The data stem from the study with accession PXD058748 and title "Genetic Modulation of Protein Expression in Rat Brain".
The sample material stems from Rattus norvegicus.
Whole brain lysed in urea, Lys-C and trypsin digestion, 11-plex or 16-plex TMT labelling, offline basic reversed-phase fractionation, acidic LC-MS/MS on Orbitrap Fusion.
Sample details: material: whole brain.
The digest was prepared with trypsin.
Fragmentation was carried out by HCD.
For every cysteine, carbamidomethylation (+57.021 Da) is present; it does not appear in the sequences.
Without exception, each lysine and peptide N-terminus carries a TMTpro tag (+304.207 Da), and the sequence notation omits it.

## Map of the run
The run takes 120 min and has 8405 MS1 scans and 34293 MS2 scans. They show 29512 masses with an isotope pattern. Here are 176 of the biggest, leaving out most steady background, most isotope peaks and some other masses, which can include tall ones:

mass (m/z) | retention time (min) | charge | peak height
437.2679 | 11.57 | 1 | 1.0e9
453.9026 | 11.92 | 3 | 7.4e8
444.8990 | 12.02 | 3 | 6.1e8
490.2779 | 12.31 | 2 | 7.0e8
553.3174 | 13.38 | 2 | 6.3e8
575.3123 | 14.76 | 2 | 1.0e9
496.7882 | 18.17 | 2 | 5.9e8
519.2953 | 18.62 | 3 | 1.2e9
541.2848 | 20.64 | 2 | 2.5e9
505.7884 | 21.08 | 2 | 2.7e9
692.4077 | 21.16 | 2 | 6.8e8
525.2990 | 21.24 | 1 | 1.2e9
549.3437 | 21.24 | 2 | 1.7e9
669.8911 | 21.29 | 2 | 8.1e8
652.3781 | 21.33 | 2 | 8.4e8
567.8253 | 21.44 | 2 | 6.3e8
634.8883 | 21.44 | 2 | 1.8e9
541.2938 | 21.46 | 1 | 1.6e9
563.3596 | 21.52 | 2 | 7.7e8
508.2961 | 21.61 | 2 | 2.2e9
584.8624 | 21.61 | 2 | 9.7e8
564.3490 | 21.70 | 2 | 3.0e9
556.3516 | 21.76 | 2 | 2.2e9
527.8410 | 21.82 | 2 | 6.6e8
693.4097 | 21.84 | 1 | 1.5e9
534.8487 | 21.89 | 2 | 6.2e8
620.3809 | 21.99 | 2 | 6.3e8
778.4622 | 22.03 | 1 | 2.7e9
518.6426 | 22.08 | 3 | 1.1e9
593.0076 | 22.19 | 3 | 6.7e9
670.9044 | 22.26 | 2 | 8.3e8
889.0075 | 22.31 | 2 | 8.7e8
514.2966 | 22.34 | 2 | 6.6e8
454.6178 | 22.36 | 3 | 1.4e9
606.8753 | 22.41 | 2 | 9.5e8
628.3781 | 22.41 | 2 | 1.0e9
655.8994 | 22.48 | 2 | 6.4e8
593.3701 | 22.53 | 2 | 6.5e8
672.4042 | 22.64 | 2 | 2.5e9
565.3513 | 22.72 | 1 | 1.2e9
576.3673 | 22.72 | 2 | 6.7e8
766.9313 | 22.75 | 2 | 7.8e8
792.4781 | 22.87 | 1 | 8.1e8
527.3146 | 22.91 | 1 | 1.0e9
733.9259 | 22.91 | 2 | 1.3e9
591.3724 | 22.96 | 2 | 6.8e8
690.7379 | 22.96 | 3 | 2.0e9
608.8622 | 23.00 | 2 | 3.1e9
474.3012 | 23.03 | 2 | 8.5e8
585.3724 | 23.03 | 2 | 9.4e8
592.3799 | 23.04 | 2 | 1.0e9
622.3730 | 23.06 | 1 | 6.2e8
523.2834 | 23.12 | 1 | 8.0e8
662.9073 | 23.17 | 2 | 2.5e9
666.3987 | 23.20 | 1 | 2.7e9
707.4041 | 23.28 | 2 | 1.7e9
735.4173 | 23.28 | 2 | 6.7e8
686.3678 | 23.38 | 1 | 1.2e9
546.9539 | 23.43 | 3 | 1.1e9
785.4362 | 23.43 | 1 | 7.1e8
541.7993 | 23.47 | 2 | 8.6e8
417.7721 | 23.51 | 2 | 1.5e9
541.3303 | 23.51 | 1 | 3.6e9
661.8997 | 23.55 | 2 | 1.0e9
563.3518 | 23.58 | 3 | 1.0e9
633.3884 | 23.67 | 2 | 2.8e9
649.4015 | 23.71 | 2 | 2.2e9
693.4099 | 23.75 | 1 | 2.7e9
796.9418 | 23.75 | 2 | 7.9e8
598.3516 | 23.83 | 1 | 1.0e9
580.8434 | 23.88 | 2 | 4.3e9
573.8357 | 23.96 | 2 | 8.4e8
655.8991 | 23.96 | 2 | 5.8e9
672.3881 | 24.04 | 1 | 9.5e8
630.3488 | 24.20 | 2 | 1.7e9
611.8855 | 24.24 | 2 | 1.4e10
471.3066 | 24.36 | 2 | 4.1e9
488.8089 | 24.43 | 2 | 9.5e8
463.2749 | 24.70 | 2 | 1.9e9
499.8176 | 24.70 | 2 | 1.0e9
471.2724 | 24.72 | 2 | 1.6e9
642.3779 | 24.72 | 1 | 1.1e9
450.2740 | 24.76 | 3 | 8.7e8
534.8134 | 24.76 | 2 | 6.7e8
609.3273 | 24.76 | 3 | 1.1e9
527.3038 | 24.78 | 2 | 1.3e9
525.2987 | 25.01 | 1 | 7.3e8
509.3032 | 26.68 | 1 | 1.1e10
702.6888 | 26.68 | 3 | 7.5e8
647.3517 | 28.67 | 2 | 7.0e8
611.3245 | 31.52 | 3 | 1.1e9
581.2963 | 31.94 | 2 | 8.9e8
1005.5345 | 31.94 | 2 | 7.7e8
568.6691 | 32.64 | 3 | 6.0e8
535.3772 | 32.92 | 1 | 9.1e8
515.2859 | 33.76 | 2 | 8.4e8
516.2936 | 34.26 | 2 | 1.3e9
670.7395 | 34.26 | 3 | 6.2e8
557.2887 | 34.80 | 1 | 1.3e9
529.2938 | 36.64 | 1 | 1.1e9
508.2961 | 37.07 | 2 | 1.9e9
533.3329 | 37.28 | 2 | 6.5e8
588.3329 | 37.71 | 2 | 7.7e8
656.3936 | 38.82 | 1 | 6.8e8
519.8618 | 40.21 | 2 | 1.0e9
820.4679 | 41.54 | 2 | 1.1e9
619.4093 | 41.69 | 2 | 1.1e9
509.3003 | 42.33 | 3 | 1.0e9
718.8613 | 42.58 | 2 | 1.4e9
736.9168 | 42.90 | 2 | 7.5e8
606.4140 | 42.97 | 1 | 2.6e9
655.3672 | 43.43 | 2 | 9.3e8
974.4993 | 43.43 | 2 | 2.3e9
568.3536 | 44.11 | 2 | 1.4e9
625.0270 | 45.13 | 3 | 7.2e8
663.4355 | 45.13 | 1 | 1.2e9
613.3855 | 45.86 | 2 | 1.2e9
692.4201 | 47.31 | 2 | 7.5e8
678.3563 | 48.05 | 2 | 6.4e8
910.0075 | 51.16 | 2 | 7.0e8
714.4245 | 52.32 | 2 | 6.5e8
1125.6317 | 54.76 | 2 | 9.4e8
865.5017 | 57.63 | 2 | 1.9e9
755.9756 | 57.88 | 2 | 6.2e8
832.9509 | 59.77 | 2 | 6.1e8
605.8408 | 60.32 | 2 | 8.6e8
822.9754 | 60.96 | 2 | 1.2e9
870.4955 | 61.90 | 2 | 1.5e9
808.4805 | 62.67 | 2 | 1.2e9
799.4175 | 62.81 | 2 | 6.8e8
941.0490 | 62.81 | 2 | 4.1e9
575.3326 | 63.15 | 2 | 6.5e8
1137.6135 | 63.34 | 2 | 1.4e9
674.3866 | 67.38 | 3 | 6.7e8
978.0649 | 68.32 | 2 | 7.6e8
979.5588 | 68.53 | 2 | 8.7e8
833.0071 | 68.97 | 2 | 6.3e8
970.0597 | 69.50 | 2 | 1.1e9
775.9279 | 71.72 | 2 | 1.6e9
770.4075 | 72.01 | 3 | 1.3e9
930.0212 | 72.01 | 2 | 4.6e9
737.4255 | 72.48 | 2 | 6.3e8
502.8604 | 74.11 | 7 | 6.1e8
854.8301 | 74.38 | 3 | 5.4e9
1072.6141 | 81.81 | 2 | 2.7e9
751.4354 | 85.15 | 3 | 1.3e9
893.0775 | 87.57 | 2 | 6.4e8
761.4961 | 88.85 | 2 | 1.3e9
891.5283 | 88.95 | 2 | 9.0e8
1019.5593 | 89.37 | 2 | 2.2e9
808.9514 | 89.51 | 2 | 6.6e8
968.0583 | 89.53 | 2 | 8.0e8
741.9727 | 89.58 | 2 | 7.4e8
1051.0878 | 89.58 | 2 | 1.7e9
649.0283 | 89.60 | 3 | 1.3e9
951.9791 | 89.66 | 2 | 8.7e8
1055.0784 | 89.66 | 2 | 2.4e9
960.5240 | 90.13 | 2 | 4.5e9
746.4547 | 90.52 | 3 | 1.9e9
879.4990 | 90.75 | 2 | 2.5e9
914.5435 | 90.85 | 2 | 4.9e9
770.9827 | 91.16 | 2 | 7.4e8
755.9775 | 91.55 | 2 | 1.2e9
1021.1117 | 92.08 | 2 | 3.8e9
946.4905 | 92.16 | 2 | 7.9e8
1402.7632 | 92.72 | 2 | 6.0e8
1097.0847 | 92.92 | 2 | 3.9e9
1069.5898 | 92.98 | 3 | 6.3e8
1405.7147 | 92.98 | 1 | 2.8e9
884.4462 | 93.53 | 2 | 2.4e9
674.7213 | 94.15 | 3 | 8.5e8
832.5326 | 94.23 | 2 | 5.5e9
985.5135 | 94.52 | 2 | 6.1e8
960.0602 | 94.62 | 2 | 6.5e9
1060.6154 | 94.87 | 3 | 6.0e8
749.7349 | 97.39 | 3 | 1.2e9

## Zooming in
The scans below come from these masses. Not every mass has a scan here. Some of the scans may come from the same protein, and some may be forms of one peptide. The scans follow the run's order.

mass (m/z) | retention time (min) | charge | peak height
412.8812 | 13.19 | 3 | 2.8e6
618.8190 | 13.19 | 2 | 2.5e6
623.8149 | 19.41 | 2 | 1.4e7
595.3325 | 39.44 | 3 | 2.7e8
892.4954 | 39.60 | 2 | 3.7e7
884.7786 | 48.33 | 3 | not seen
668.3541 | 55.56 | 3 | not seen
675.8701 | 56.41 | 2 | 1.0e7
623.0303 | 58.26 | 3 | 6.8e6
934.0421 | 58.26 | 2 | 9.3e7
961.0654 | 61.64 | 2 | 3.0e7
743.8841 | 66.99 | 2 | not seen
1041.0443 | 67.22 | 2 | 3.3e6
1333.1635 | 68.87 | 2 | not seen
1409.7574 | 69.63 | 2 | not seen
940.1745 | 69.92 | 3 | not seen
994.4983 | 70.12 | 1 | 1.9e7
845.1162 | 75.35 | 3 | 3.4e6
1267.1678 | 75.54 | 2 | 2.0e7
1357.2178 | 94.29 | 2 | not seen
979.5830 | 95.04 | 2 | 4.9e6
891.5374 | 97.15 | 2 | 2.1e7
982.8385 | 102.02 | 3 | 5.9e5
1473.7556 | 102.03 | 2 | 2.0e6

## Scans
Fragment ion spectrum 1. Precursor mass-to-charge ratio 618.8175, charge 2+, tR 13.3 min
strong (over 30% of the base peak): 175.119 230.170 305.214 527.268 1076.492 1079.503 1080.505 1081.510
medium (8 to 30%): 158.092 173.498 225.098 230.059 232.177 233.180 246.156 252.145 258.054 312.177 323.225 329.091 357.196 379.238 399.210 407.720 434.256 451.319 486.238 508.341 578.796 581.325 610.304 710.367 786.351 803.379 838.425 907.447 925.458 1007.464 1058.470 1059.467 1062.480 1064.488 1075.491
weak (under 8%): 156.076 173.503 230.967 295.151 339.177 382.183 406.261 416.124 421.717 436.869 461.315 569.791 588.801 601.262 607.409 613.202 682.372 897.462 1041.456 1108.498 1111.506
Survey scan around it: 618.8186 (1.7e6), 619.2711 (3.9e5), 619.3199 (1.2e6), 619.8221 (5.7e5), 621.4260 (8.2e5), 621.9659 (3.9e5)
Peptide call: EFEQSHR
Conf.: confident
Lower-ranked matches: none
Source protein: GRIP and coiled-coil domain-containing protein 2 (Gcc2, D3ZZL9)
Fragment matches: 158.09 -> y(1)-NH3+ | 175.12 -> y(1)+ | 295.15 -> y(2)-NH3+ | 305.21 -> intact tag | 312.18 -> y(2)+ | 382.18 -> y(3)-NH3+ | 399.21 -> y(3)+ | 406.26 -> a(1)+ | 434.26 -> b(1)+ | 527.27 -> y(4)+ | 581.33 -> b(2)+ | 610.30 -> precursor-NH3++ | 682.37 -> a(3)+ | 710.37 -> b(3)+ | 786.35 -> y(6)-NH3+ | 803.38 -> y(6)+ | 838.43 -> b(4)+ | 897.46 -> a(5)+ | 907.45 -> b(5)-H2O+ | 925.46 -> b(5)+

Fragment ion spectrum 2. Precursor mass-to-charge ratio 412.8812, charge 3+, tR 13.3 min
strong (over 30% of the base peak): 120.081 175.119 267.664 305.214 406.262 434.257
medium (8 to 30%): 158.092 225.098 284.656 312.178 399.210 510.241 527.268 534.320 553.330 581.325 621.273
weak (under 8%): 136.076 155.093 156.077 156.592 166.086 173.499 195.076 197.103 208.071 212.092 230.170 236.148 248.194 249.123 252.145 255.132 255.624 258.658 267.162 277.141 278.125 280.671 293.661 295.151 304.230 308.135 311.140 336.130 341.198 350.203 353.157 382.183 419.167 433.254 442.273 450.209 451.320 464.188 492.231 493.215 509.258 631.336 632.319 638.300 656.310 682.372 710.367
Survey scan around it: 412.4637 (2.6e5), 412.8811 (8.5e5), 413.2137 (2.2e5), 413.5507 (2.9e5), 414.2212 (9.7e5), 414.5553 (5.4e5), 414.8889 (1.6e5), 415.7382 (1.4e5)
Same neutral mass as scan 1, in a different charge state and at about the same time. Recurring here: that scan's b(1)+, b(2)+, b(3)+, y(1)+, y(2)+, y(3)+ and y(4)+.
Peptide call: EFEQSHR
Conf.: confident
Lower-ranked matches: none
Source protein: GRIP and coiled-coil domain-containing protein 2 (Gcc2, D3ZZL9)
Fragment matches: 120.08 -> imm F | 156.59 -> y(2)++ | 158.09 -> y(1)-NH3+ | 175.12 -> y(1)+ | 197.10 -> int(SH-CO) | 225.10 -> int(SH) | 255.13 -> y(4)-H2O++ | 255.62 -> y(4)-NH3++ | 295.15 -> y(2)-NH3+ | 305.21 -> intact tag | 312.18 -> y(2)+ | 353.16 -> int(QSH) | 382.18 -> y(3)-NH3+ | 399.21 -> y(3)+ | 406.26 -> a(1)+ | 434.26 -> b(1)+ | 509.26 -> y(4)-H2O+ | 510.24 -> y(4)-NH3+ | 527.27 -> y(4)+ | 553.33 -> a(2)+ | 581.33 -> b(2)+ | 638.30 -> y(5)-H2O+ | 656.31 -> y(5)+ | 682.37 -> a(3)+ | 710.37 -> b(3)+

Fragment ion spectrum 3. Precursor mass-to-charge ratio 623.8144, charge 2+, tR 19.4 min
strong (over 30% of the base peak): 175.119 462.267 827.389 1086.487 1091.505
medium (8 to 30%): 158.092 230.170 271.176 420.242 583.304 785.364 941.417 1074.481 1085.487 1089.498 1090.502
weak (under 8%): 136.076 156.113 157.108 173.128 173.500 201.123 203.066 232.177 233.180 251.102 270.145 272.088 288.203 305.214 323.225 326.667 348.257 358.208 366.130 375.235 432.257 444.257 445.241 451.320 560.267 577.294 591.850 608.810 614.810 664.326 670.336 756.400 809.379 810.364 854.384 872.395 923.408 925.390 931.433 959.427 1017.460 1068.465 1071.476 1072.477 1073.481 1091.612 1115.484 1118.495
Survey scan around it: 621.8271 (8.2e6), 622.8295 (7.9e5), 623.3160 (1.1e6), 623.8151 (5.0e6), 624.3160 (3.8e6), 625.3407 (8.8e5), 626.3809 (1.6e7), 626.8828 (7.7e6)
Peptide call: DYSDSSLR
Conf.: confident
Lower-ranked matches: none
Source protein: Tankyrase 1 binding protein 1 (Tnks1bp1, D3ZF26)
Fragment matches: 136.08 -> imm Y | 157.11 -> y(1)-H2O+ | 158.09 -> y(1)-NH3+ | 173.13 -> int(SL-CO) | 175.12 -> y(1)+ | 201.12 -> int(SL) | 203.07 -> int(SD) | 251.10 -> int(YS) | 271.18 -> y(2)-NH3+ | 288.20 -> y(2)+ | 305.21 -> intact tag | 358.21 -> y(3)-NH3+ | 366.13 -> int(YSD) | 375.24 -> y(3)+ | 420.24 -> b(1)+ | 444.26 -> y(4)-H2O+ | 445.24 -> y(4)-NH3+ | 462.27 -> y(4)+ | 560.27 -> y(5)-NH3+ | 577.29 -> y(5)+ | 583.30 -> b(2)+ | 614.81 -> precursor-H2O++ | 664.33 -> y(6)+ | 670.34 -> b(3)+ | 785.36 -> b(4)+ | 809.38 -> y(7)-H2O+ | 810.36 -> y(7)-NH3+ | 827.39 -> y(7)+ | 854.38 -> b(5)-H2O+ | 872.40 -> b(5)+ | 931.43 -> a(6)+ | 941.42 -> b(6)-H2O+ | 959.43 -> b(6)+

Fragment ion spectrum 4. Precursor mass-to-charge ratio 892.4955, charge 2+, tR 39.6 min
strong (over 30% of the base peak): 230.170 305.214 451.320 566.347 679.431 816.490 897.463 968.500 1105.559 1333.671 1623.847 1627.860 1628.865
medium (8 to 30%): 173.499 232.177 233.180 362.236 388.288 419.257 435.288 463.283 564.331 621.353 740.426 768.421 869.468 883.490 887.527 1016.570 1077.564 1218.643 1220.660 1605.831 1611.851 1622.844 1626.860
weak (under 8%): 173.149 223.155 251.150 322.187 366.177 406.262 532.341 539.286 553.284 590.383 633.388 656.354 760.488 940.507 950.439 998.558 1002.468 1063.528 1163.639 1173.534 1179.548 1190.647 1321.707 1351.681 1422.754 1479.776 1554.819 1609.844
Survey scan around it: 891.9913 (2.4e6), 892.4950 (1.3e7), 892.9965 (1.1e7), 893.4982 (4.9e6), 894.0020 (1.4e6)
Peptide call: GTTGFEAHIDK
Conf.: confident
Lower-ranked matches: none
Source protein: Glutamate decarboxylase 2 (Gad2, Q05683)
Fragment matches: 223.16 -> int(HI-CO) | 251.15 -> int(HI) | 305.21 -> intact tag | 322.19 -> int(AHI) | 362.24 -> b(1)+ | 366.18 -> int(HID) | 435.29 -> a(2)+ | 451.32 -> y(1)+ | 463.28 -> b(2)+ | 553.28 -> b(8)++ | 564.33 -> b(3)+ | 566.35 -> y(2)+ | 621.35 -> b(4)+ | 679.43 -> y(3)+ | 740.43 -> a(5)+ | 768.42 -> b(5)+ | 816.49 -> y(4)+ | 869.47 -> a(6)+ | 883.49 -> precursor-H2O++ | 887.53 -> y(5)+ | 897.46 -> b(6)+ | 940.51 -> a(7)+ | 968.50 -> b(7)+ | 998.56 -> y(6)-H2O+ | 1016.57 -> y(6)+ | 1077.56 -> a(8)+ | 1105.56 -> b(8)+ | 1163.64 -> y(7)+ | 1190.65 -> a(9)+ | 1218.64 -> b(9)+ | 1220.66 -> y(8)+ | 1321.71 -> y(9)+ | 1333.67 -> b(10)+ | 1422.75 -> y(10)+

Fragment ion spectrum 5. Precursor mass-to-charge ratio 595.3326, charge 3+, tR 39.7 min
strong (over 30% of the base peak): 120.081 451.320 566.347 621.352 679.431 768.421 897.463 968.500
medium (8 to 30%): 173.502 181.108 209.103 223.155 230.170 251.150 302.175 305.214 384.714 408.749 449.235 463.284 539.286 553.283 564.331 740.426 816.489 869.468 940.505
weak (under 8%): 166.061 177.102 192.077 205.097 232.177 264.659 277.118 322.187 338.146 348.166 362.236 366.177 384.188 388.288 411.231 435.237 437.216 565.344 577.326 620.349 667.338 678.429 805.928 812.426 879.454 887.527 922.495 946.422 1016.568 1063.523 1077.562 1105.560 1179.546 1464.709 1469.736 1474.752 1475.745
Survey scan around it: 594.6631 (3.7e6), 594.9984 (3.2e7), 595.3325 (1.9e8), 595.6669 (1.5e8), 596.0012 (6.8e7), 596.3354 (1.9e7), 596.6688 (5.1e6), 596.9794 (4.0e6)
Same neutral mass as scan 4, in a different charge state and at about the same time. Shared peaks include scan 4's b(8)+, b(8)++, y(1)+, y(2)+, y(3)+, y(4)+, y(5)+ and y(6)+.
Peptide call: GTTGFEAHIDK
Conf.: confident
Lower-ranked matches: none
Source protein: Glutamate decarboxylase 2 (Gad2, Q05683)
Fragment matches: 120.08 -> imm F | 177.10 -> int(GF-CO) | 181.11 -> int(AH-CO) | 205.10 -> int(GF) | 209.10 -> int(AH) | 223.16 -> int(HI-CO) | 251.15 -> int(HI) | 277.12 -> int(FE) | 305.21 -> intact tag | 322.19 -> int(AHI) | 338.15 -> int(EAH) | 362.24 -> b(1)+ | 366.18 -> int(HID) | 408.75 -> y(4)++ | 437.22 -> int(AHID) | 451.32 -> y(1)+ | 463.28 -> b(2)+ | 553.28 -> b(8)++ | 564.33 -> b(3)+ | 566.35 -> y(2)+ | 621.35 -> b(4)+ | 667.34 -> b(10)++ | 679.43 -> y(3)+ | 740.43 -> a(5)+ | 768.42 -> b(5)+ | 816.49 -> y(4)+ | 869.47 -> a(6)+ | 879.45 -> b(6)-H2O+ | 887.53 -> y(5)+ | 897.46 -> b(6)+ | 940.51 -> a(7)+ | 968.50 -> b(7)+ | 1016.57 -> y(6)+ | 1077.56 -> a(8)+ | 1105.56 -> b(8)+

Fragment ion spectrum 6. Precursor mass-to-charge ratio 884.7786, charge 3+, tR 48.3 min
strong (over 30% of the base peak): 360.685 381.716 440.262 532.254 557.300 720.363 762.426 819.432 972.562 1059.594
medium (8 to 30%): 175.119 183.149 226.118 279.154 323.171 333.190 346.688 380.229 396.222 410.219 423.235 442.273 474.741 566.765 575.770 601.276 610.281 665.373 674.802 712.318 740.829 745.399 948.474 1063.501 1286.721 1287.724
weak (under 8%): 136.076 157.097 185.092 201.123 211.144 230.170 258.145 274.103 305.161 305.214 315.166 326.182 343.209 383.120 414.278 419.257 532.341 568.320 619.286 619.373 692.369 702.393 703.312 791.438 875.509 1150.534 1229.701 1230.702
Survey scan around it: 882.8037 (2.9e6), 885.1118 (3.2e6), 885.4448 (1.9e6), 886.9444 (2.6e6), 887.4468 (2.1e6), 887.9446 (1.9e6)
Peptide call: HDYVEDSSEGGLSPLPPQPPAR
Conf.: confident
Lower-ranked matches: none
Source protein: Protein bassoon (Bsn, O88778)
Fragment matches: 136.08 -> imm Y | 157.10 -> int(SP-CO) | 175.12 -> y(1)+ | 183.15 -> int(PL-CO) | 185.09 -> int(SP) | 201.12 -> int(LS) | 211.14 -> int(PL) | 226.12 -> int(PQ) | 258.15 -> int(GLS) | 274.10 -> int(SEG) | 279.15 -> b(2)++ | 305.21 -> intact tag | 315.17 -> int(GGLS) | 323.17 -> int(PPQ) | 326.18 -> y(3)-NH3+ | 333.19 -> y(6)++ | 343.21 -> y(3)+ | 360.69 -> b(3)++ | 381.72 -> y(7)++ | 410.22 -> b(4)++ | 414.28 -> a(1)+ | 423.24 -> y(4)-NH3+ | 440.26 -> y(4)+ | 442.27 -> b(1)+ | 474.74 -> b(5)++ | 532.25 -> b(6)++ | 557.30 -> b(2)+ | 566.77 -> b(7)-H2O++ | 568.32 -> y(5)+ | 575.77 -> b(7)++ | 610.28 -> b(8)-H2O++ | 619.29 -> b(8)++ | 665.37 -> y(6)+ | 674.80 -> b(9)-H2O++ | 692.37 -> a(3)+ | 703.31 -> b(10)-H2O++ | 712.32 -> b(10)++ | 720.36 -> b(3)+ | 740.83 -> b(11)++ | 745.40 -> y(7)-NH3+ | 762.43 -> y(7)+ | 791.44 -> a(4)+ | 819.43 -> b(4)+ | 875.51 -> y(8)+ | 948.47 -> b(5)+ | 972.56 -> y(9)+ | 1059.59 -> y(10)+ | 1063.50 -> b(6)+ | 1150.53 -> b(7)+ | 1229.70 -> y(12)+ | 1230.70 -> y(12)+ isotope | 1286.72 -> y(13)+ | 1287.72 -> y(13)+ isotope

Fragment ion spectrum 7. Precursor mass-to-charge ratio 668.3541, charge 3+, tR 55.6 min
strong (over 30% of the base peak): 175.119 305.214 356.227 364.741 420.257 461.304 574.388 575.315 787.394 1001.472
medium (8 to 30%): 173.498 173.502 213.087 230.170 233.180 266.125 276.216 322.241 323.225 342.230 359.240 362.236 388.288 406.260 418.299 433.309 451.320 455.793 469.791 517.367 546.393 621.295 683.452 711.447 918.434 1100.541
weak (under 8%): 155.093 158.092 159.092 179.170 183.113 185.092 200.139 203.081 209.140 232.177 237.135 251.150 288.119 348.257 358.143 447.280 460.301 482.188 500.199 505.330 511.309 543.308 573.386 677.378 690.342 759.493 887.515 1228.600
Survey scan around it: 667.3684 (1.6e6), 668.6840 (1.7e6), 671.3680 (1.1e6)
Peptide call: GVLHQVM[+15.9949]MPDSEALR
Conf.: fairly confident
Lower-ranked matches: none
Source protein: DnaJ homolog subfamily C member 11 (Dnajc11, A6IUF7)
Fragment matches: 158.09 -> y(1)-NH3+ | 175.12 -> y(1)+ | 185.09 -> int(PD-CO) | 213.09 -> int(PD) | 251.15 -> int(LH) | 266.13 -> int(HQ) | 288.12 -> int(SEA) | 305.21 -> intact tag | 356.23 -> b(4)++ | 359.24 -> y(3)+ | 362.24 -> b(1)+ | 420.26 -> b(5)++ | 433.31 -> a(2)+ | 461.30 -> b(2)+ | 469.79 -> b(6)++ | 500.20 -> int(PDSEA) | 543.31 -> b(7)++ | 546.39 -> a(3)+ | 574.39 -> b(3)+ | 575.32 -> y(5)+ | 683.45 -> a(4)+ | 690.34 -> y(6)+ | 711.45 -> b(4)+ | 787.39 -> y(7)+ | 918.43 -> y(8)+ | 1001.47 -> y(9)-CH4SO+ | 1100.54 -> y(10)-CH4SO+ | 1228.60 -> y(11)-CH4SO+

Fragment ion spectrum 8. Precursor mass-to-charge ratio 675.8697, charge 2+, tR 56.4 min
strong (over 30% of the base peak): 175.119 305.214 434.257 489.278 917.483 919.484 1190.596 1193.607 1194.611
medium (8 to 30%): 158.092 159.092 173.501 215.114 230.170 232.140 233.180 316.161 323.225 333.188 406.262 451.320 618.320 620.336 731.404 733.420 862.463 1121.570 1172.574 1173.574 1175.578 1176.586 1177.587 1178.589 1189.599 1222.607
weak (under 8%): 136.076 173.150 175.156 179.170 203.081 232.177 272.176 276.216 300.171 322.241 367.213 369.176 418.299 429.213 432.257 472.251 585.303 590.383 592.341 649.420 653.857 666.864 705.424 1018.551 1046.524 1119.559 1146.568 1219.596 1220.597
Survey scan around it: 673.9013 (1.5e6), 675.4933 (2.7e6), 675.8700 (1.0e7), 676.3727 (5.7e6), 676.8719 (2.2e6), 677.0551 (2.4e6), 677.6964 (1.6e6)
Peptide call: EWIEGVTGR
Conf.: confident
Lower-ranked matches: none
Source protein: Calponin-1 (Cnn1, Q08290)
Fragment matches: 158.09 -> y(1)-NH3+ | 159.09 -> imm W | 175.12 -> y(1)+ | 215.11 -> y(2)-NH3+ | 232.14 -> y(2)+ | 272.18 -> int(WI-CO) | 300.17 -> int(WI) | 305.21 -> intact tag | 316.16 -> y(3)-NH3+ | 333.19 -> y(3)+ | 406.26 -> a(1)+ | 429.21 -> int(WIE) | 432.26 -> y(4)+ | 434.26 -> b(1)+ | 472.25 -> y(5)-NH3+ | 489.28 -> y(5)+ | 592.34 -> a(2)+ | 618.32 -> y(6)+ | 620.34 -> b(2)+ | 666.86 -> precursor-H2O++ | 705.42 -> a(3)+ | 731.40 -> y(7)+ | 733.42 -> b(3)+ | 862.46 -> b(4)+ | 917.48 -> y(8)+ | 919.48 -> b(5)+ | 1018.55 -> b(6)+

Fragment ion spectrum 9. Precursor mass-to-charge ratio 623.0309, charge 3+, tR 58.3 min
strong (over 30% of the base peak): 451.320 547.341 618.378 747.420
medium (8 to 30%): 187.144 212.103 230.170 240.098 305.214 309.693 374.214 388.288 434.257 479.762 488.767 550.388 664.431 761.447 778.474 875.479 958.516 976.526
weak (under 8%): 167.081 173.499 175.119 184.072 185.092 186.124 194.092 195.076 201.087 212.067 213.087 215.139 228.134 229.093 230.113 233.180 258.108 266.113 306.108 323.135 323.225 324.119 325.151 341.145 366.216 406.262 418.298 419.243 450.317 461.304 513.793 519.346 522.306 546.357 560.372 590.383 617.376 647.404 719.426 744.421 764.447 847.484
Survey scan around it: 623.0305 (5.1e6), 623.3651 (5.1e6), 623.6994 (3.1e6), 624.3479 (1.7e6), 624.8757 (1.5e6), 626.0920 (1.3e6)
Peptide call: ELAEQTLNNVK
Conf.: confident
Lower-ranked matches: none
Source protein: ATP-dependent RNA helicase DDX1 (Ddx1, Q641Y8)
Fragment matches: 187.14 -> int(TL-CO) | 201.09 -> int(AE) | 212.10 -> int(QT-H2O) | 215.14 -> int(TL) | 228.13 -> int(LN) | 229.09 -> int(NN) | 230.11 -> int(QT) | 240.10 -> int(EQ-H2O) | 258.11 -> int(EQ) | 305.21 -> intact tag | 406.26 -> a(1)+ | 434.26 -> b(1)+ | 451.32 -> y(1)+ | 519.35 -> a(2)+ | 547.34 -> b(2)+ | 550.39 -> y(2)+ | 590.38 -> a(3)+ | 618.38 -> b(3)+ | 647.40 -> y(3)-NH3+ | 664.43 -> y(3)+ | 719.43 -> a(4)+ | 747.42 -> b(4)+ | 761.45 -> y(4)-NH3+ | 778.47 -> y(4)+ | 847.48 -> a(5)+ | 875.48 -> b(5)+ | 958.52 -> b(6)-H2O+ | 976.53 -> b(6)+

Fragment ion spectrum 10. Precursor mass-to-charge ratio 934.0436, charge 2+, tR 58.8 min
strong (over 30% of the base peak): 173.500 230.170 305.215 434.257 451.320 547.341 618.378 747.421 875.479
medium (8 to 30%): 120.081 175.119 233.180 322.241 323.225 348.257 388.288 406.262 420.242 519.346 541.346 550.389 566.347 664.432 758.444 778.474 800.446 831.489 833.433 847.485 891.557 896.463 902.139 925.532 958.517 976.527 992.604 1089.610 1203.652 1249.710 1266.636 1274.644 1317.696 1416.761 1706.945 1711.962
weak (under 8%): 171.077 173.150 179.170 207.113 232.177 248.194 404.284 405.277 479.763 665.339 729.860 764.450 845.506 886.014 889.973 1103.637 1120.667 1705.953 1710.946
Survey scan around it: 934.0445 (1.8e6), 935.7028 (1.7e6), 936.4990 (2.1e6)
The same neutral mass as scan 9, in a different charge state. The peaks in common include that scan's b(3)+, b(4)+, b(5)+, b(6)+, y(1)+, y(2)+, y(3)+ and y(4)+.
Peptide call: ELAEQTLNNVK
Conf.: confident
Lower-ranked matches: none
Source protein: ATP-dependent RNA helicase DDX1 (Ddx1, Q641Y8)
Fragment matches: 305.22 -> intact tag | 406.26 -> a(1)+ | 434.26 -> b(1)+ | 451.32 -> y(1)+ | 519.35 -> a(2)+ | 547.34 -> b(2)+ | 550.39 -> y(2)+ | 618.38 -> b(3)+ | 664.43 -> y(3)+ | 747.42 -> b(4)+ | 778.47 -> y(4)+ | 847.49 -> a(5)+ | 875.48 -> b(5)+ | 891.56 -> y(5)+ | 925.53 -> precursor-NH3++ | 958.52 -> b(6)-H2O+ | 976.53 -> b(6)+ | 992.60 -> y(6)+ | 1089.61 -> b(7)+ | 1103.64 -> y(7)-NH3+ | 1120.67 -> y(7)+ | 1203.65 -> b(8)+ | 1249.71 -> y(8)+ | 1317.70 -> b(9)+ | 1416.76 -> b(10)+

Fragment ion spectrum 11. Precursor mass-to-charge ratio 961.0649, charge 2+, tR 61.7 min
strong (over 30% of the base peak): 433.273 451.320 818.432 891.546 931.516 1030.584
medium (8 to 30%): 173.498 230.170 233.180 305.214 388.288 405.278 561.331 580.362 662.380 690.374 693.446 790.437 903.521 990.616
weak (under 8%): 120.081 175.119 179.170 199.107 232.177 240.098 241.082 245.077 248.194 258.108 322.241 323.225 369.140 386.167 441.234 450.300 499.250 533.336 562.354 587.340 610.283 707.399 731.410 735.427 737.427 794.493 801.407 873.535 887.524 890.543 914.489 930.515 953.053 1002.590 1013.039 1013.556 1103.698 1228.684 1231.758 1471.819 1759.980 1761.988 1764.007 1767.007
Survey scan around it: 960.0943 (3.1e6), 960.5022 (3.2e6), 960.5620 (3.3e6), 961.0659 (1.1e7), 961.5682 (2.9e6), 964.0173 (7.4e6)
Peptide call: QQEQLVPTLEK
Conf.: confident
Lower-ranked matches: none
Source protein: Fatty acid synthase (Fasn, P12785)
Fragment matches: 199.11 -> int(PT) | 240.10 -> int(QE-H2O) | 258.11 -> int(QE) | 305.21 -> intact tag | 386.17 -> int(QEQ) | 405.28 -> a(1)+ | 433.27 -> b(1)+ | 441.23 -> int(PTLE) | 451.32 -> y(1)+ | 499.25 -> int(QEQL) | 533.34 -> a(2)+ | 561.33 -> b(2)+ | 562.35 -> y(2)-H2O+ | 580.36 -> y(2)+ | 662.38 -> a(3)+ | 690.37 -> b(3)+ | 693.45 -> y(3)+ | 790.44 -> a(4)+ | 794.49 -> y(4)+ | 801.41 -> b(4)-NH3+ | 818.43 -> b(4)+ | 873.54 -> y(5)-H2O+ | 891.55 -> y(5)+ | 903.52 -> a(5)+ | 914.49 -> b(5)-NH3+ | 931.52 -> b(5)+ | 990.62 -> y(6)+ | 1002.59 -> a(6)+ | 1013.56 -> b(6)-NH3+ | 1030.58 -> b(6)+ | 1103.70 -> y(7)+ | 1228.68 -> b(8)+ | 1231.76 -> y(8)+ | 1471.82 -> y(10)-NH3+

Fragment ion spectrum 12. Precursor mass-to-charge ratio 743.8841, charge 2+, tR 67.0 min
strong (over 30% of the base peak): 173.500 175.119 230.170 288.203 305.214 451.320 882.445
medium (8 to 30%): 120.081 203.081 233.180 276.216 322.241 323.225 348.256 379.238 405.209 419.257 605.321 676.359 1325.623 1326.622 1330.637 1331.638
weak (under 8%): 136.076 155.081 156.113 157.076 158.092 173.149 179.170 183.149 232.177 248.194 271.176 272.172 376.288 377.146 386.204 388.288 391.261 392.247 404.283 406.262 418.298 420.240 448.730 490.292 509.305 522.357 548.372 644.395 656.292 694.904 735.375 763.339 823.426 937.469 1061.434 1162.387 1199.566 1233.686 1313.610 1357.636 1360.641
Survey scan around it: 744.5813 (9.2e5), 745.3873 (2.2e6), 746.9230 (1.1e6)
Peptide call: NADAFNFDLR
Conf.: confident
Lower-ranked matches: none
Source protein: Contactin associated protein family member 3 (Cntnap3, D4AA49)
Fragment matches: 120.08 -> imm F | 158.09 -> y(1)-NH3+ | 175.12 -> y(1)+ | 271.18 -> y(2)-NH3+ | 288.20 -> y(2)+ | 305.21 -> intact tag | 377.15 -> int(NFD) | 386.20 -> y(3)-NH3+ | 391.26 -> a(1)+ | 419.26 -> b(1)+ | 490.29 -> b(2)+ | 605.32 -> b(3)+ | 676.36 -> b(4)+ | 735.38 -> precursor-NH3++ | 823.43 -> b(5)+ | 882.45 -> y(7)+ | 937.47 -> b(6)+ | 1199.57 -> b(8)+

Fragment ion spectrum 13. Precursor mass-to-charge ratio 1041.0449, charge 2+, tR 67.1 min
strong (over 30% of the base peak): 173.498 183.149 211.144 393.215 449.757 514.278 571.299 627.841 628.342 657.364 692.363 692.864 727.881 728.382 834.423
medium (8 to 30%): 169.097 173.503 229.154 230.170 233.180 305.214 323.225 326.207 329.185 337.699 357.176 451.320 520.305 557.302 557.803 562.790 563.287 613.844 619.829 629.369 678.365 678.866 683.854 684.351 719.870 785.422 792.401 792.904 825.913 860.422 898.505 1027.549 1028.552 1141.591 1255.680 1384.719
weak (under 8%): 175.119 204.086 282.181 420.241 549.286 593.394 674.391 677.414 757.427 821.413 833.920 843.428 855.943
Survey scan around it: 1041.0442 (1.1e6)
Peptide call: TNHQLENLEAETAPLP
Conf.: confident
Lower-ranked matches: none
Source protein: Mu-type opioid receptor (Oprm1, P33535)
Fragment matches: 211.14 -> y(2)-H2O+ | 229.15 -> y(2)+ | 282.18 -> int(APL) | 305.21 -> intact tag | 326.21 -> y(3)+ | 357.18 -> int(LEN) | 520.31 -> b(2)+ | 627.84 -> b(8)++ | 628.34 -> b(8)++ isotope | 629.37 -> a(3)+ | 657.36 -> b(3)+ | 683.85 -> b(9)-NH3++ | 684.35 -> b(9)-NH3++ isotope | 692.36 -> b(9)++ | 727.88 -> b(10)++ | 757.43 -> a(4)+ | 785.42 -> b(4)+ | 792.40 -> b(11)++ | 833.92 -> b(12)-H2O++ | 898.51 -> b(5)+ | 1027.55 -> b(6)+ | 1141.59 -> b(7)+

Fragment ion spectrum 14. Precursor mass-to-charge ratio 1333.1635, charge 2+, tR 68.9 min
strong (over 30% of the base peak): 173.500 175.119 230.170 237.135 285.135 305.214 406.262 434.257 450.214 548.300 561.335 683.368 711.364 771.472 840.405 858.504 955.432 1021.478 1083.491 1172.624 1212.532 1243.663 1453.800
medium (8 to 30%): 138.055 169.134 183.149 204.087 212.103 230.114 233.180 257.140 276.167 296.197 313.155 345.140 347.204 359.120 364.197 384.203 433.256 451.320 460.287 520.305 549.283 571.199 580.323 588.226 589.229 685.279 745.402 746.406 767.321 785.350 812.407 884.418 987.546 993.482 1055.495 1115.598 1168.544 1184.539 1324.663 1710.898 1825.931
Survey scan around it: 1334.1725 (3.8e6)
Peptide call: ENYEDQEPLAGQESPITLATR
Conf.: confident
Lower-ranked matches: none
Source protein: Tankyrase 1 binding protein 1 (Tnks1bp1, D3ZF26)
Fragment matches: 175.12 -> y(1)+ | 276.17 -> y(2)+ | 305.21 -> intact tag | 345.14 -> int(QES) | 347.20 -> y(3)+ | 406.26 -> a(1)+ | 434.26 -> b(1)+ | 460.29 -> y(4)+ | 520.31 -> a(2)+ | 548.30 -> b(2)+ | 561.34 -> y(5)+ | 683.37 -> a(3)+ | 711.36 -> b(3)+ | 771.47 -> y(7)+ | 812.41 -> a(4)+ | 840.41 -> b(4)+ | 858.50 -> y(8)+ | 955.43 -> b(5)+ | 987.55 -> y(9)+ | 1055.50 -> a(6)+ | 1083.49 -> b(6)+ | 1115.60 -> y(10)+ | 1172.62 -> y(11)+ | 1184.54 -> a(7)+ | 1212.53 -> b(7)+ | 1243.66 -> y(12)+ | 1324.66 -> precursor-NH3++ | 1453.80 -> y(14)+ | 1710.90 -> y(16)+ | 1825.93 -> y(17)+

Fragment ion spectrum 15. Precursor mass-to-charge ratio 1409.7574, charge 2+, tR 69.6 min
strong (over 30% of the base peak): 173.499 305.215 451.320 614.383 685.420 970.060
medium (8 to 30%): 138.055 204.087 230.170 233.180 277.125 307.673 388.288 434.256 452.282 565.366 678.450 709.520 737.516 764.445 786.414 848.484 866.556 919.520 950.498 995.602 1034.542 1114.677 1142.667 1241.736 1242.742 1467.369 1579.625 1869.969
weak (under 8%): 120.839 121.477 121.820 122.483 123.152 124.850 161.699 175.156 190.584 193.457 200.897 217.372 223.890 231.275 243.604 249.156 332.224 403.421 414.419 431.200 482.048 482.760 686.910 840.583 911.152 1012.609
Peptide call: KEEFVQESAQDAYAYK
Conf.: confident
Lower-ranked matches: none
Source protein: Solute carrier family 17 member 6 (Slc17a6, G3V851)
Fragment matches: 305.22 -> intact tag | 451.32 -> y(1)+ | 614.38 -> y(2)+ | 685.42 -> y(3)+ | 709.52 -> a(1)+ | 737.52 -> b(1)+ | 848.48 -> y(4)+ | 866.56 -> b(2)+ | 919.52 -> y(5)+ | 950.50 -> b(11)++ | 995.60 -> b(3)+ | 1034.54 -> y(6)+ | 1114.68 -> a(4)+ | 1142.67 -> b(4)+ | 1241.74 -> b(5)+ | 1242.74 -> b(5)+ isotope

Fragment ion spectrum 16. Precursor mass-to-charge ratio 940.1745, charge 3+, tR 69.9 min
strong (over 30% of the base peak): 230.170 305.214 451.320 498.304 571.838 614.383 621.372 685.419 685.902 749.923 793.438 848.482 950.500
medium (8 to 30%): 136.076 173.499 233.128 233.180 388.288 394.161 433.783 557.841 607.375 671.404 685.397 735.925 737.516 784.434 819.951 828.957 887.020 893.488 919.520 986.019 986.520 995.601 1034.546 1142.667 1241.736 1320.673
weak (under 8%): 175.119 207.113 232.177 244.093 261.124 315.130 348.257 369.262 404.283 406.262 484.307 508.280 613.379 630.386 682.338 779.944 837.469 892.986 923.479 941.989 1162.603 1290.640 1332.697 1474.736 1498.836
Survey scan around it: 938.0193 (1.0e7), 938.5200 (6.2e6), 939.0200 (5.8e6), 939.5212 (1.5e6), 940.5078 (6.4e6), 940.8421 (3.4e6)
Same neutral mass as scan 15, at another charge and at about the same time. Shared peaks include that scan's b(5)+, b(11)++, y(1)+, y(2)+, y(3)+, y(4)+, y(5)+ and y(6)+.
Peptide call: KEEFVQESAQDAYAYK
Conf.: confident
Lower-ranked matches: none
Source protein: Solute carrier family 17 member 6 (Slc17a6, G3V851)
Fragment matches: 136.08 -> imm Y | 244.09 -> int(QD) | 305.21 -> intact tag | 315.13 -> int(AQD) | 369.26 -> b(1)++ | 433.78 -> b(2)++ | 451.32 -> y(1)+ | 498.30 -> b(3)++ | 571.84 -> b(4)++ | 614.38 -> y(2)+ | 621.37 -> b(5)++ | 685.40 -> b(6)++ | 685.42 -> y(3)+ | 737.52 -> b(1)+ | 749.92 -> b(7)++ | 784.43 -> b(8)-H2O++ | 793.44 -> b(8)++ | 819.95 -> b(9)-H2O++ | 828.96 -> b(9)++ | 848.48 -> y(4)+ | 892.99 -> b(10)++ | 893.49 -> b(10)++ isotope | 919.52 -> y(5)+ | 941.99 -> b(11)-NH3++ | 950.50 -> b(11)++ | 986.02 -> b(12)++ | 986.52 -> b(12)++ isotope | 995.60 -> b(3)+ | 1034.55 -> y(6)+ | 1142.67 -> b(4)+ | 1162.60 -> y(7)+ | 1241.74 -> b(5)+ | 1320.67 -> y(9)+ | 1498.84 -> b(7)+

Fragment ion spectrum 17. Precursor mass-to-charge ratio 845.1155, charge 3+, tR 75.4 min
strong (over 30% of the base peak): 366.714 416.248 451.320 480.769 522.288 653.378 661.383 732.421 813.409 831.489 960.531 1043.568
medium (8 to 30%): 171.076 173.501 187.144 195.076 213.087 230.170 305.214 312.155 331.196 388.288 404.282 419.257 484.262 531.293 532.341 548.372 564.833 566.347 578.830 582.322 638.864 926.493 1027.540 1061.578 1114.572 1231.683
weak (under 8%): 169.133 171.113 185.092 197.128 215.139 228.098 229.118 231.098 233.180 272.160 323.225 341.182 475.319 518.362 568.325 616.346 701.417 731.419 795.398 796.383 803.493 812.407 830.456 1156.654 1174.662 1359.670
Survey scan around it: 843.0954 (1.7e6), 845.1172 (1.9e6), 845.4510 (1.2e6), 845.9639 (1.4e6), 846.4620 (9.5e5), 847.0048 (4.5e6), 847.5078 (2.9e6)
Peptide call: NLEAVETLGSTSTICSDK
Conf.: confident
Lower-ranked matches: none
Source protein: Sodium/potassium-transporting ATPase subunit alpha-1 (Atp1a1, P06685) (or a close relative)
Fragment matches: 171.11 -> int(AV) | 187.14 -> int(TL-CO) | 197.13 -> int(TL-H2O) | 213.09 -> int(ET-H2O) | 215.14 -> int(TL) | 229.12 -> int(VE) | 231.10 -> int(ET) | 272.16 -> int(TLG) | 305.21 -> intact tag | 419.26 -> b(1)+ | 451.32 -> y(1)+ | 532.34 -> b(2)+ | 566.35 -> y(2)+ | 653.38 -> y(3)+ | 661.38 -> b(3)+ | 732.42 -> b(4)+ | 795.40 -> y(4)-H2O+ | 796.38 -> y(4)-NH3+ | 803.49 -> a(5)+ | 813.41 -> y(4)+ | 831.49 -> b(5)+ | 926.49 -> y(5)+ | 960.53 -> b(6)+ | 1027.54 -> y(6)+ | 1043.57 -> b(7)-H2O+ | 1061.58 -> b(7)+ | 1114.57 -> y(7)+ | 1156.65 -> b(8)-H2O+ | 1174.66 -> b(8)+ | 1231.68 -> b(9)+ | 1359.67 -> y(10)+

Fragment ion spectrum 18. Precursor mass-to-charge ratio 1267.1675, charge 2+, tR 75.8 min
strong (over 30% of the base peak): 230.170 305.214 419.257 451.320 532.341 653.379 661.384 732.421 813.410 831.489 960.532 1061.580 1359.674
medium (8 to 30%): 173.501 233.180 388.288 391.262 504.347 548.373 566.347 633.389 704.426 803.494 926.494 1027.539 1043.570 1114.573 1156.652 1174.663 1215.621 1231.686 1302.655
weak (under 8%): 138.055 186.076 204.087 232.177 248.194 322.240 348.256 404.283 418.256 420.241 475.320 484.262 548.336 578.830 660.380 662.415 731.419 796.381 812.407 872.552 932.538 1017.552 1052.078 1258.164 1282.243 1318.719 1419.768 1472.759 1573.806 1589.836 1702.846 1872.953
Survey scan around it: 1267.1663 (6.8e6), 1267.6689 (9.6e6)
The same neutral mass as scan 17, in a different charge state and at about the same time. Recurring here: that scan's y(1)+, y(2)+, y(3)+, y(4)+, y(5)+, y(6)+, y(7)+ and y(10)+.
Peptide call: NLEAVETLGSTSTICSDK
Conf.: confident
Lower-ranked matches: none
Source protein: Sodium/potassium-transporting ATPase subunit alpha-1 (Atp1a1, P06685) (or a close relative)
Fragment matches: 305.21 -> intact tag | 391.26 -> a(1)+ | 419.26 -> b(1)+ | 451.32 -> y(1)+ | 504.35 -> a(2)+ | 532.34 -> b(2)+ | 548.34 -> y(2)-H2O+ | 566.35 -> y(2)+ | 633.39 -> a(3)+ | 653.38 -> y(3)+ | 661.38 -> b(3)+ | 704.43 -> a(4)+ | 732.42 -> b(4)+ | 796.38 -> y(4)-NH3+ | 803.49 -> a(5)+ | 813.41 -> y(4)+ | 831.49 -> b(5)+ | 926.49 -> y(5)+ | 932.54 -> a(6)+ | 960.53 -> b(6)+ | 1027.54 -> y(6)+ | 1043.57 -> b(7)-H2O+ | 1061.58 -> b(7)+ | 1114.57 -> y(7)+ | 1156.65 -> b(8)-H2O+ | 1174.66 -> b(8)+ | 1215.62 -> y(8)+ | 1231.69 -> b(9)+ | 1258.16 -> precursor-H2O++ | 1302.66 -> y(9)+ | 1318.72 -> b(10)+ | 1359.67 -> y(10)+ | 1419.77 -> b(11)+ | 1472.76 -> y(11)+ | 1573.81 -> y(12)+ | 1589.84 -> b(13)-H2O+ | 1702.85 -> y(13)+ | 1872.95 -> y(15)+

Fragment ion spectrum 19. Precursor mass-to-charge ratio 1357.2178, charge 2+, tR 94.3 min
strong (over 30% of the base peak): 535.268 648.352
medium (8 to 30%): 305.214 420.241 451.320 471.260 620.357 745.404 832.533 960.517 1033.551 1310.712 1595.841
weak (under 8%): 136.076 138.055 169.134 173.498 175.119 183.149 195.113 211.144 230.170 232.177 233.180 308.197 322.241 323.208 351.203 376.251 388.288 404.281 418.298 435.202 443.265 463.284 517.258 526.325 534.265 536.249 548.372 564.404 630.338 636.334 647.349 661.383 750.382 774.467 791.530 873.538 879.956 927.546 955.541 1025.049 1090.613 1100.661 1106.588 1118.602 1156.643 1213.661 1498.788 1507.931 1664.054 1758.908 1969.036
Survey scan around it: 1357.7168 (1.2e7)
Peptide call: DDIPPIYPTSPGPVPITLTMER
Conf.: fairly confident
Lower-ranked matches: none
Source protein: Bridge-like lipid transfer protein family member 3A (Bltp3a, A0A8I5ZTR4)
Fragment matches: 136.08 -> imm Y | 175.12 -> y(1)+ | 183.15 -> int(IP-CO) | 195.11 -> int(PP) | 211.14 -> int(IP) | 305.21 -> intact tag | 308.20 -> int(IPP) | 351.20 -> int(PGPV) | 420.24 -> b(1)+ | 435.20 -> y(3)+ | 471.26 -> int(PPIY) | 517.26 -> b(2)-H2O+ | 526.33 -> int(PITLT) | 535.27 -> b(2)+ | 536.25 -> y(4)+ | 620.36 -> a(3)+ | 630.34 -> b(3)-H2O+ | 647.35 -> y(12)-NH3++ | 648.35 -> b(3)+ | 745.40 -> b(4)+ | 750.38 -> y(6)+ | 879.96 -> y(16)++ | 927.55 -> a(6)+ | 955.54 -> b(6)+ | 960.52 -> y(8)+ | 1025.05 -> y(19)-NH3++ | 1033.55 -> y(19)++ | 1090.61 -> a(7)+ | 1118.60 -> b(7)+ | 1156.64 -> y(10)+ | 1213.66 -> y(11)+ | 1310.71 -> y(12)+ | 1498.79 -> y(14)+ | 1595.84 -> y(15)+ | 1758.91 -> y(16)+ | 1969.04 -> y(18)+

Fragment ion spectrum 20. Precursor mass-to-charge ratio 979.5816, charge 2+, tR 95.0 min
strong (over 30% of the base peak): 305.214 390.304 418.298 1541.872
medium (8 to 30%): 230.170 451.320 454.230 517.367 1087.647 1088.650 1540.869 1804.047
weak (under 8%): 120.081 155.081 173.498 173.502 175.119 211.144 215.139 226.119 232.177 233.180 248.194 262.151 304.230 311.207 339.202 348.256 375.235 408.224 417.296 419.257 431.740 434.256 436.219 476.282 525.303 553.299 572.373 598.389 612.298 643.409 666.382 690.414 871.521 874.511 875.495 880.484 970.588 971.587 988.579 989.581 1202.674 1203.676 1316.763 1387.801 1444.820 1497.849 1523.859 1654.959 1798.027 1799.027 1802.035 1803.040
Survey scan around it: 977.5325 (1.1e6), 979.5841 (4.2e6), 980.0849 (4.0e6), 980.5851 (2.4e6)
Peptide call: LPGAIDVIGQTITISR
Conf.: confident
Lower-ranked matches: none
Source protein: Pre-mRNA 3'-end-processing factor FIP1 (Fip1l1, Q5U317)
Fragment matches: 155.08 -> int(PG) | 175.12 -> y(1)+ | 215.14 -> int(TI) | 226.12 -> int(PGA) | 262.15 -> y(2)+ | 305.21 -> intact tag | 339.20 -> int(PGAI) | 375.24 -> y(3)+ | 390.30 -> a(1)+ | 418.30 -> b(1)+ | 454.23 -> int(PGAID) | 476.28 -> y(4)+ | 553.30 -> int(PGAIDV) | 572.37 -> b(3)+ | 643.41 -> b(4)+ | 690.41 -> y(6)+ | 871.52 -> b(6)+ | 875.50 -> y(8)+ | 970.59 -> b(7)+ | 971.59 -> b(7)+ isotope | 988.58 -> y(9)+ | 989.58 -> y(9)+ isotope | 1087.65 -> y(10)+ | 1202.67 -> y(11)+ | 1540.87 -> y(15)+

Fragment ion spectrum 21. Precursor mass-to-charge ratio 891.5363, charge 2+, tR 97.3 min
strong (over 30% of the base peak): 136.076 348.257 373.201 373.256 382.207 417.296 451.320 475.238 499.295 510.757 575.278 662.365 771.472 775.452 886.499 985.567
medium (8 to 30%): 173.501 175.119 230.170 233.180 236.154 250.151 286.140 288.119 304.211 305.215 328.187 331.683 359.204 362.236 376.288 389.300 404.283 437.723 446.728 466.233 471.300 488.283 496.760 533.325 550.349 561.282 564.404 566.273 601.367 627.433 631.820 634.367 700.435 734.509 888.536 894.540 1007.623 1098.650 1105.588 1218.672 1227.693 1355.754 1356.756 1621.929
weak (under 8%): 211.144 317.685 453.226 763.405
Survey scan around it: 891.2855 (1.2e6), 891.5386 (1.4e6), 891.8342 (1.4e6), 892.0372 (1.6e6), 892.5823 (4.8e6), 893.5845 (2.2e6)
Peptide call: VEEIICGLIK
Conf.: confident
Lower-ranked matches: none
Source protein: 5'-nucleotidase (Nt5c3a, A6K120)
Fragment matches: 305.22 -> intact tag | 376.29 -> a(1)+ | 404.28 -> b(1)+ | 451.32 -> y(1)+ | 533.33 -> b(2)+ | 564.40 -> y(2)+ | 634.37 -> a(3)+ | 662.37 -> b(3)+ | 734.51 -> y(4)+ | 775.45 -> b(4)+ | 888.54 -> b(5)+ | 894.54 -> y(5)+ | 1007.62 -> y(6)+ | 1105.59 -> b(7)+ | 1218.67 -> b(8)+

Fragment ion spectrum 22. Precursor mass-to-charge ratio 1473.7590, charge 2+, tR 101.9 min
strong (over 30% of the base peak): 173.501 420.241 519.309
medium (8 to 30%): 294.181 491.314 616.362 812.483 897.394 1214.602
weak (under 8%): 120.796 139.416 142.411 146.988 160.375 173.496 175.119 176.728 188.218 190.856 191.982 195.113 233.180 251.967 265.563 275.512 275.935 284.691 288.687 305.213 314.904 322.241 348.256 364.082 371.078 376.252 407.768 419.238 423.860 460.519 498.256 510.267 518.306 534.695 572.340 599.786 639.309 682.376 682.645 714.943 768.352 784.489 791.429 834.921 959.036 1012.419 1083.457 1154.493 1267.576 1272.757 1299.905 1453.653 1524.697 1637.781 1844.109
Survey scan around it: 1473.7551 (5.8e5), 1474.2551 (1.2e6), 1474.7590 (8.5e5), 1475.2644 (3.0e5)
Peptide call: DVPPVPTLADIAWIAADEEETYAR
Conf.: confident
Lower-ranked matches: none
Source protein: Mitochondrial fission regulator 1-like (Mtfr1l, Q5XII9)
Fragment matches: 175.12 -> y(1)+ | 195.11 -> int(PP) | 294.18 -> int(VPP) | 305.21 -> intact tag | 420.24 -> b(1)+ | 491.31 -> a(2)+ | 498.26 -> int(PTLAD) | 510.27 -> y(4)+ | 519.31 -> b(2)+ | 616.36 -> b(3)+ | 639.31 -> y(5)+ | 768.35 -> y(6)+ | 784.49 -> a(5)+ | 812.48 -> b(5)+ | 897.39 -> y(7)+ | 1012.42 -> y(8)+ | 1083.46 -> y(9)+ | 1154.49 -> y(10)+ | 1214.60 -> y(22)++ | 1267.58 -> y(11)+ | 1453.65 -> y(12)+ | 1524.70 -> y(13)+ | 1637.78 -> y(14)+

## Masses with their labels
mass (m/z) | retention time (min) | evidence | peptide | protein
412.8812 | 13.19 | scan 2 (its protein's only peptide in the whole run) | EFEQSHR | Gcc2 (rests on one peptide)
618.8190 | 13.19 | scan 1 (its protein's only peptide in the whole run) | EFEQSHR | Gcc2 (rests on one peptide)
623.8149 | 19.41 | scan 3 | DYSDSSLR | Tnks1bp1
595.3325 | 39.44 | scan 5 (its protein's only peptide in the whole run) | GTTGFEAHIDK | Gad2 (rests on one peptide)
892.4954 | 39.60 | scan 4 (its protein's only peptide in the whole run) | GTTGFEAHIDK | Gad2 (rests on one peptide)
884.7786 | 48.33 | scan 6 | HDYVEDSSEGGLSPLPPQPPAR | Bsn
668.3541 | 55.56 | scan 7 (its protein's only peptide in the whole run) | GVLHQVM[+15.9949]MPDSEALR | Dnajc11 (rests on one peptide)
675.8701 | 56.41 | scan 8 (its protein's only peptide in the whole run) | EWIEGVTGR | Cnn1 (rests on one peptide)
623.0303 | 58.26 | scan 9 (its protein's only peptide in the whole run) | ELAEQTLNNVK | Ddx1 (rests on one peptide)
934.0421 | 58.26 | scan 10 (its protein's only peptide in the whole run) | ELAEQTLNNVK | Ddx1 (rests on one peptide)
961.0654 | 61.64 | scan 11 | QQEQLVPTLEK | Fasn
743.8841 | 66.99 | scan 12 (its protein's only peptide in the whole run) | NADAFNFDLR | Cntnap3 (rests on one peptide)
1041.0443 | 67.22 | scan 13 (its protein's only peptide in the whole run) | TNHQLENLEAETAPLP | Oprm1 (rests on one peptide)
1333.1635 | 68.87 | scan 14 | ENYEDQEPLAGQESPITLATR | Tnks1bp1
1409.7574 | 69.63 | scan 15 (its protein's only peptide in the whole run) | KEEFVQESAQDAYAYK | Slc17a6 (rests on one peptide)
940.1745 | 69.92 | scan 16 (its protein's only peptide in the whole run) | KEEFVQESAQDAYAYK | Slc17a6 (rests on one peptide)
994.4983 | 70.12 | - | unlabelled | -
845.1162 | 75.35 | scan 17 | NLEAVETLGSTSTICSDK | Atp1a1 (or a close relative)
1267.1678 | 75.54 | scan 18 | NLEAVETLGSTSTICSDK | Atp1a1 (or a close relative)
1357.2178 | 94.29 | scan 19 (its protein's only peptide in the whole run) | DDIPPIYPTSPGPVPITLTMER | Bltp3a (rests on one peptide)
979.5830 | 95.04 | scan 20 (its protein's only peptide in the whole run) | LPGAIDVIGQTITISR | Fip1l1 (rests on one peptide)
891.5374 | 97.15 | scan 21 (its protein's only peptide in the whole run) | VEEIICGLIK | Nt5c3a (rests on one peptide)
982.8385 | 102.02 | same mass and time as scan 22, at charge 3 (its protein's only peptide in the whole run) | DVPPVPTLADIAWIAADEEETYAR | Mtfr1l (rests on one peptide)
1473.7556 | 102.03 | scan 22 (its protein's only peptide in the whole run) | DVPPVPTLADIAWIAADEEETYAR | Mtfr1l (rests on one peptide)

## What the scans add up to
- Scans 3 and 14: 2 peptides of Tankyrase 1 binding protein 1 (Tnks1bp1, D3ZF26). These scans cover residues 583-603 and 948-955 of its 1705 residues.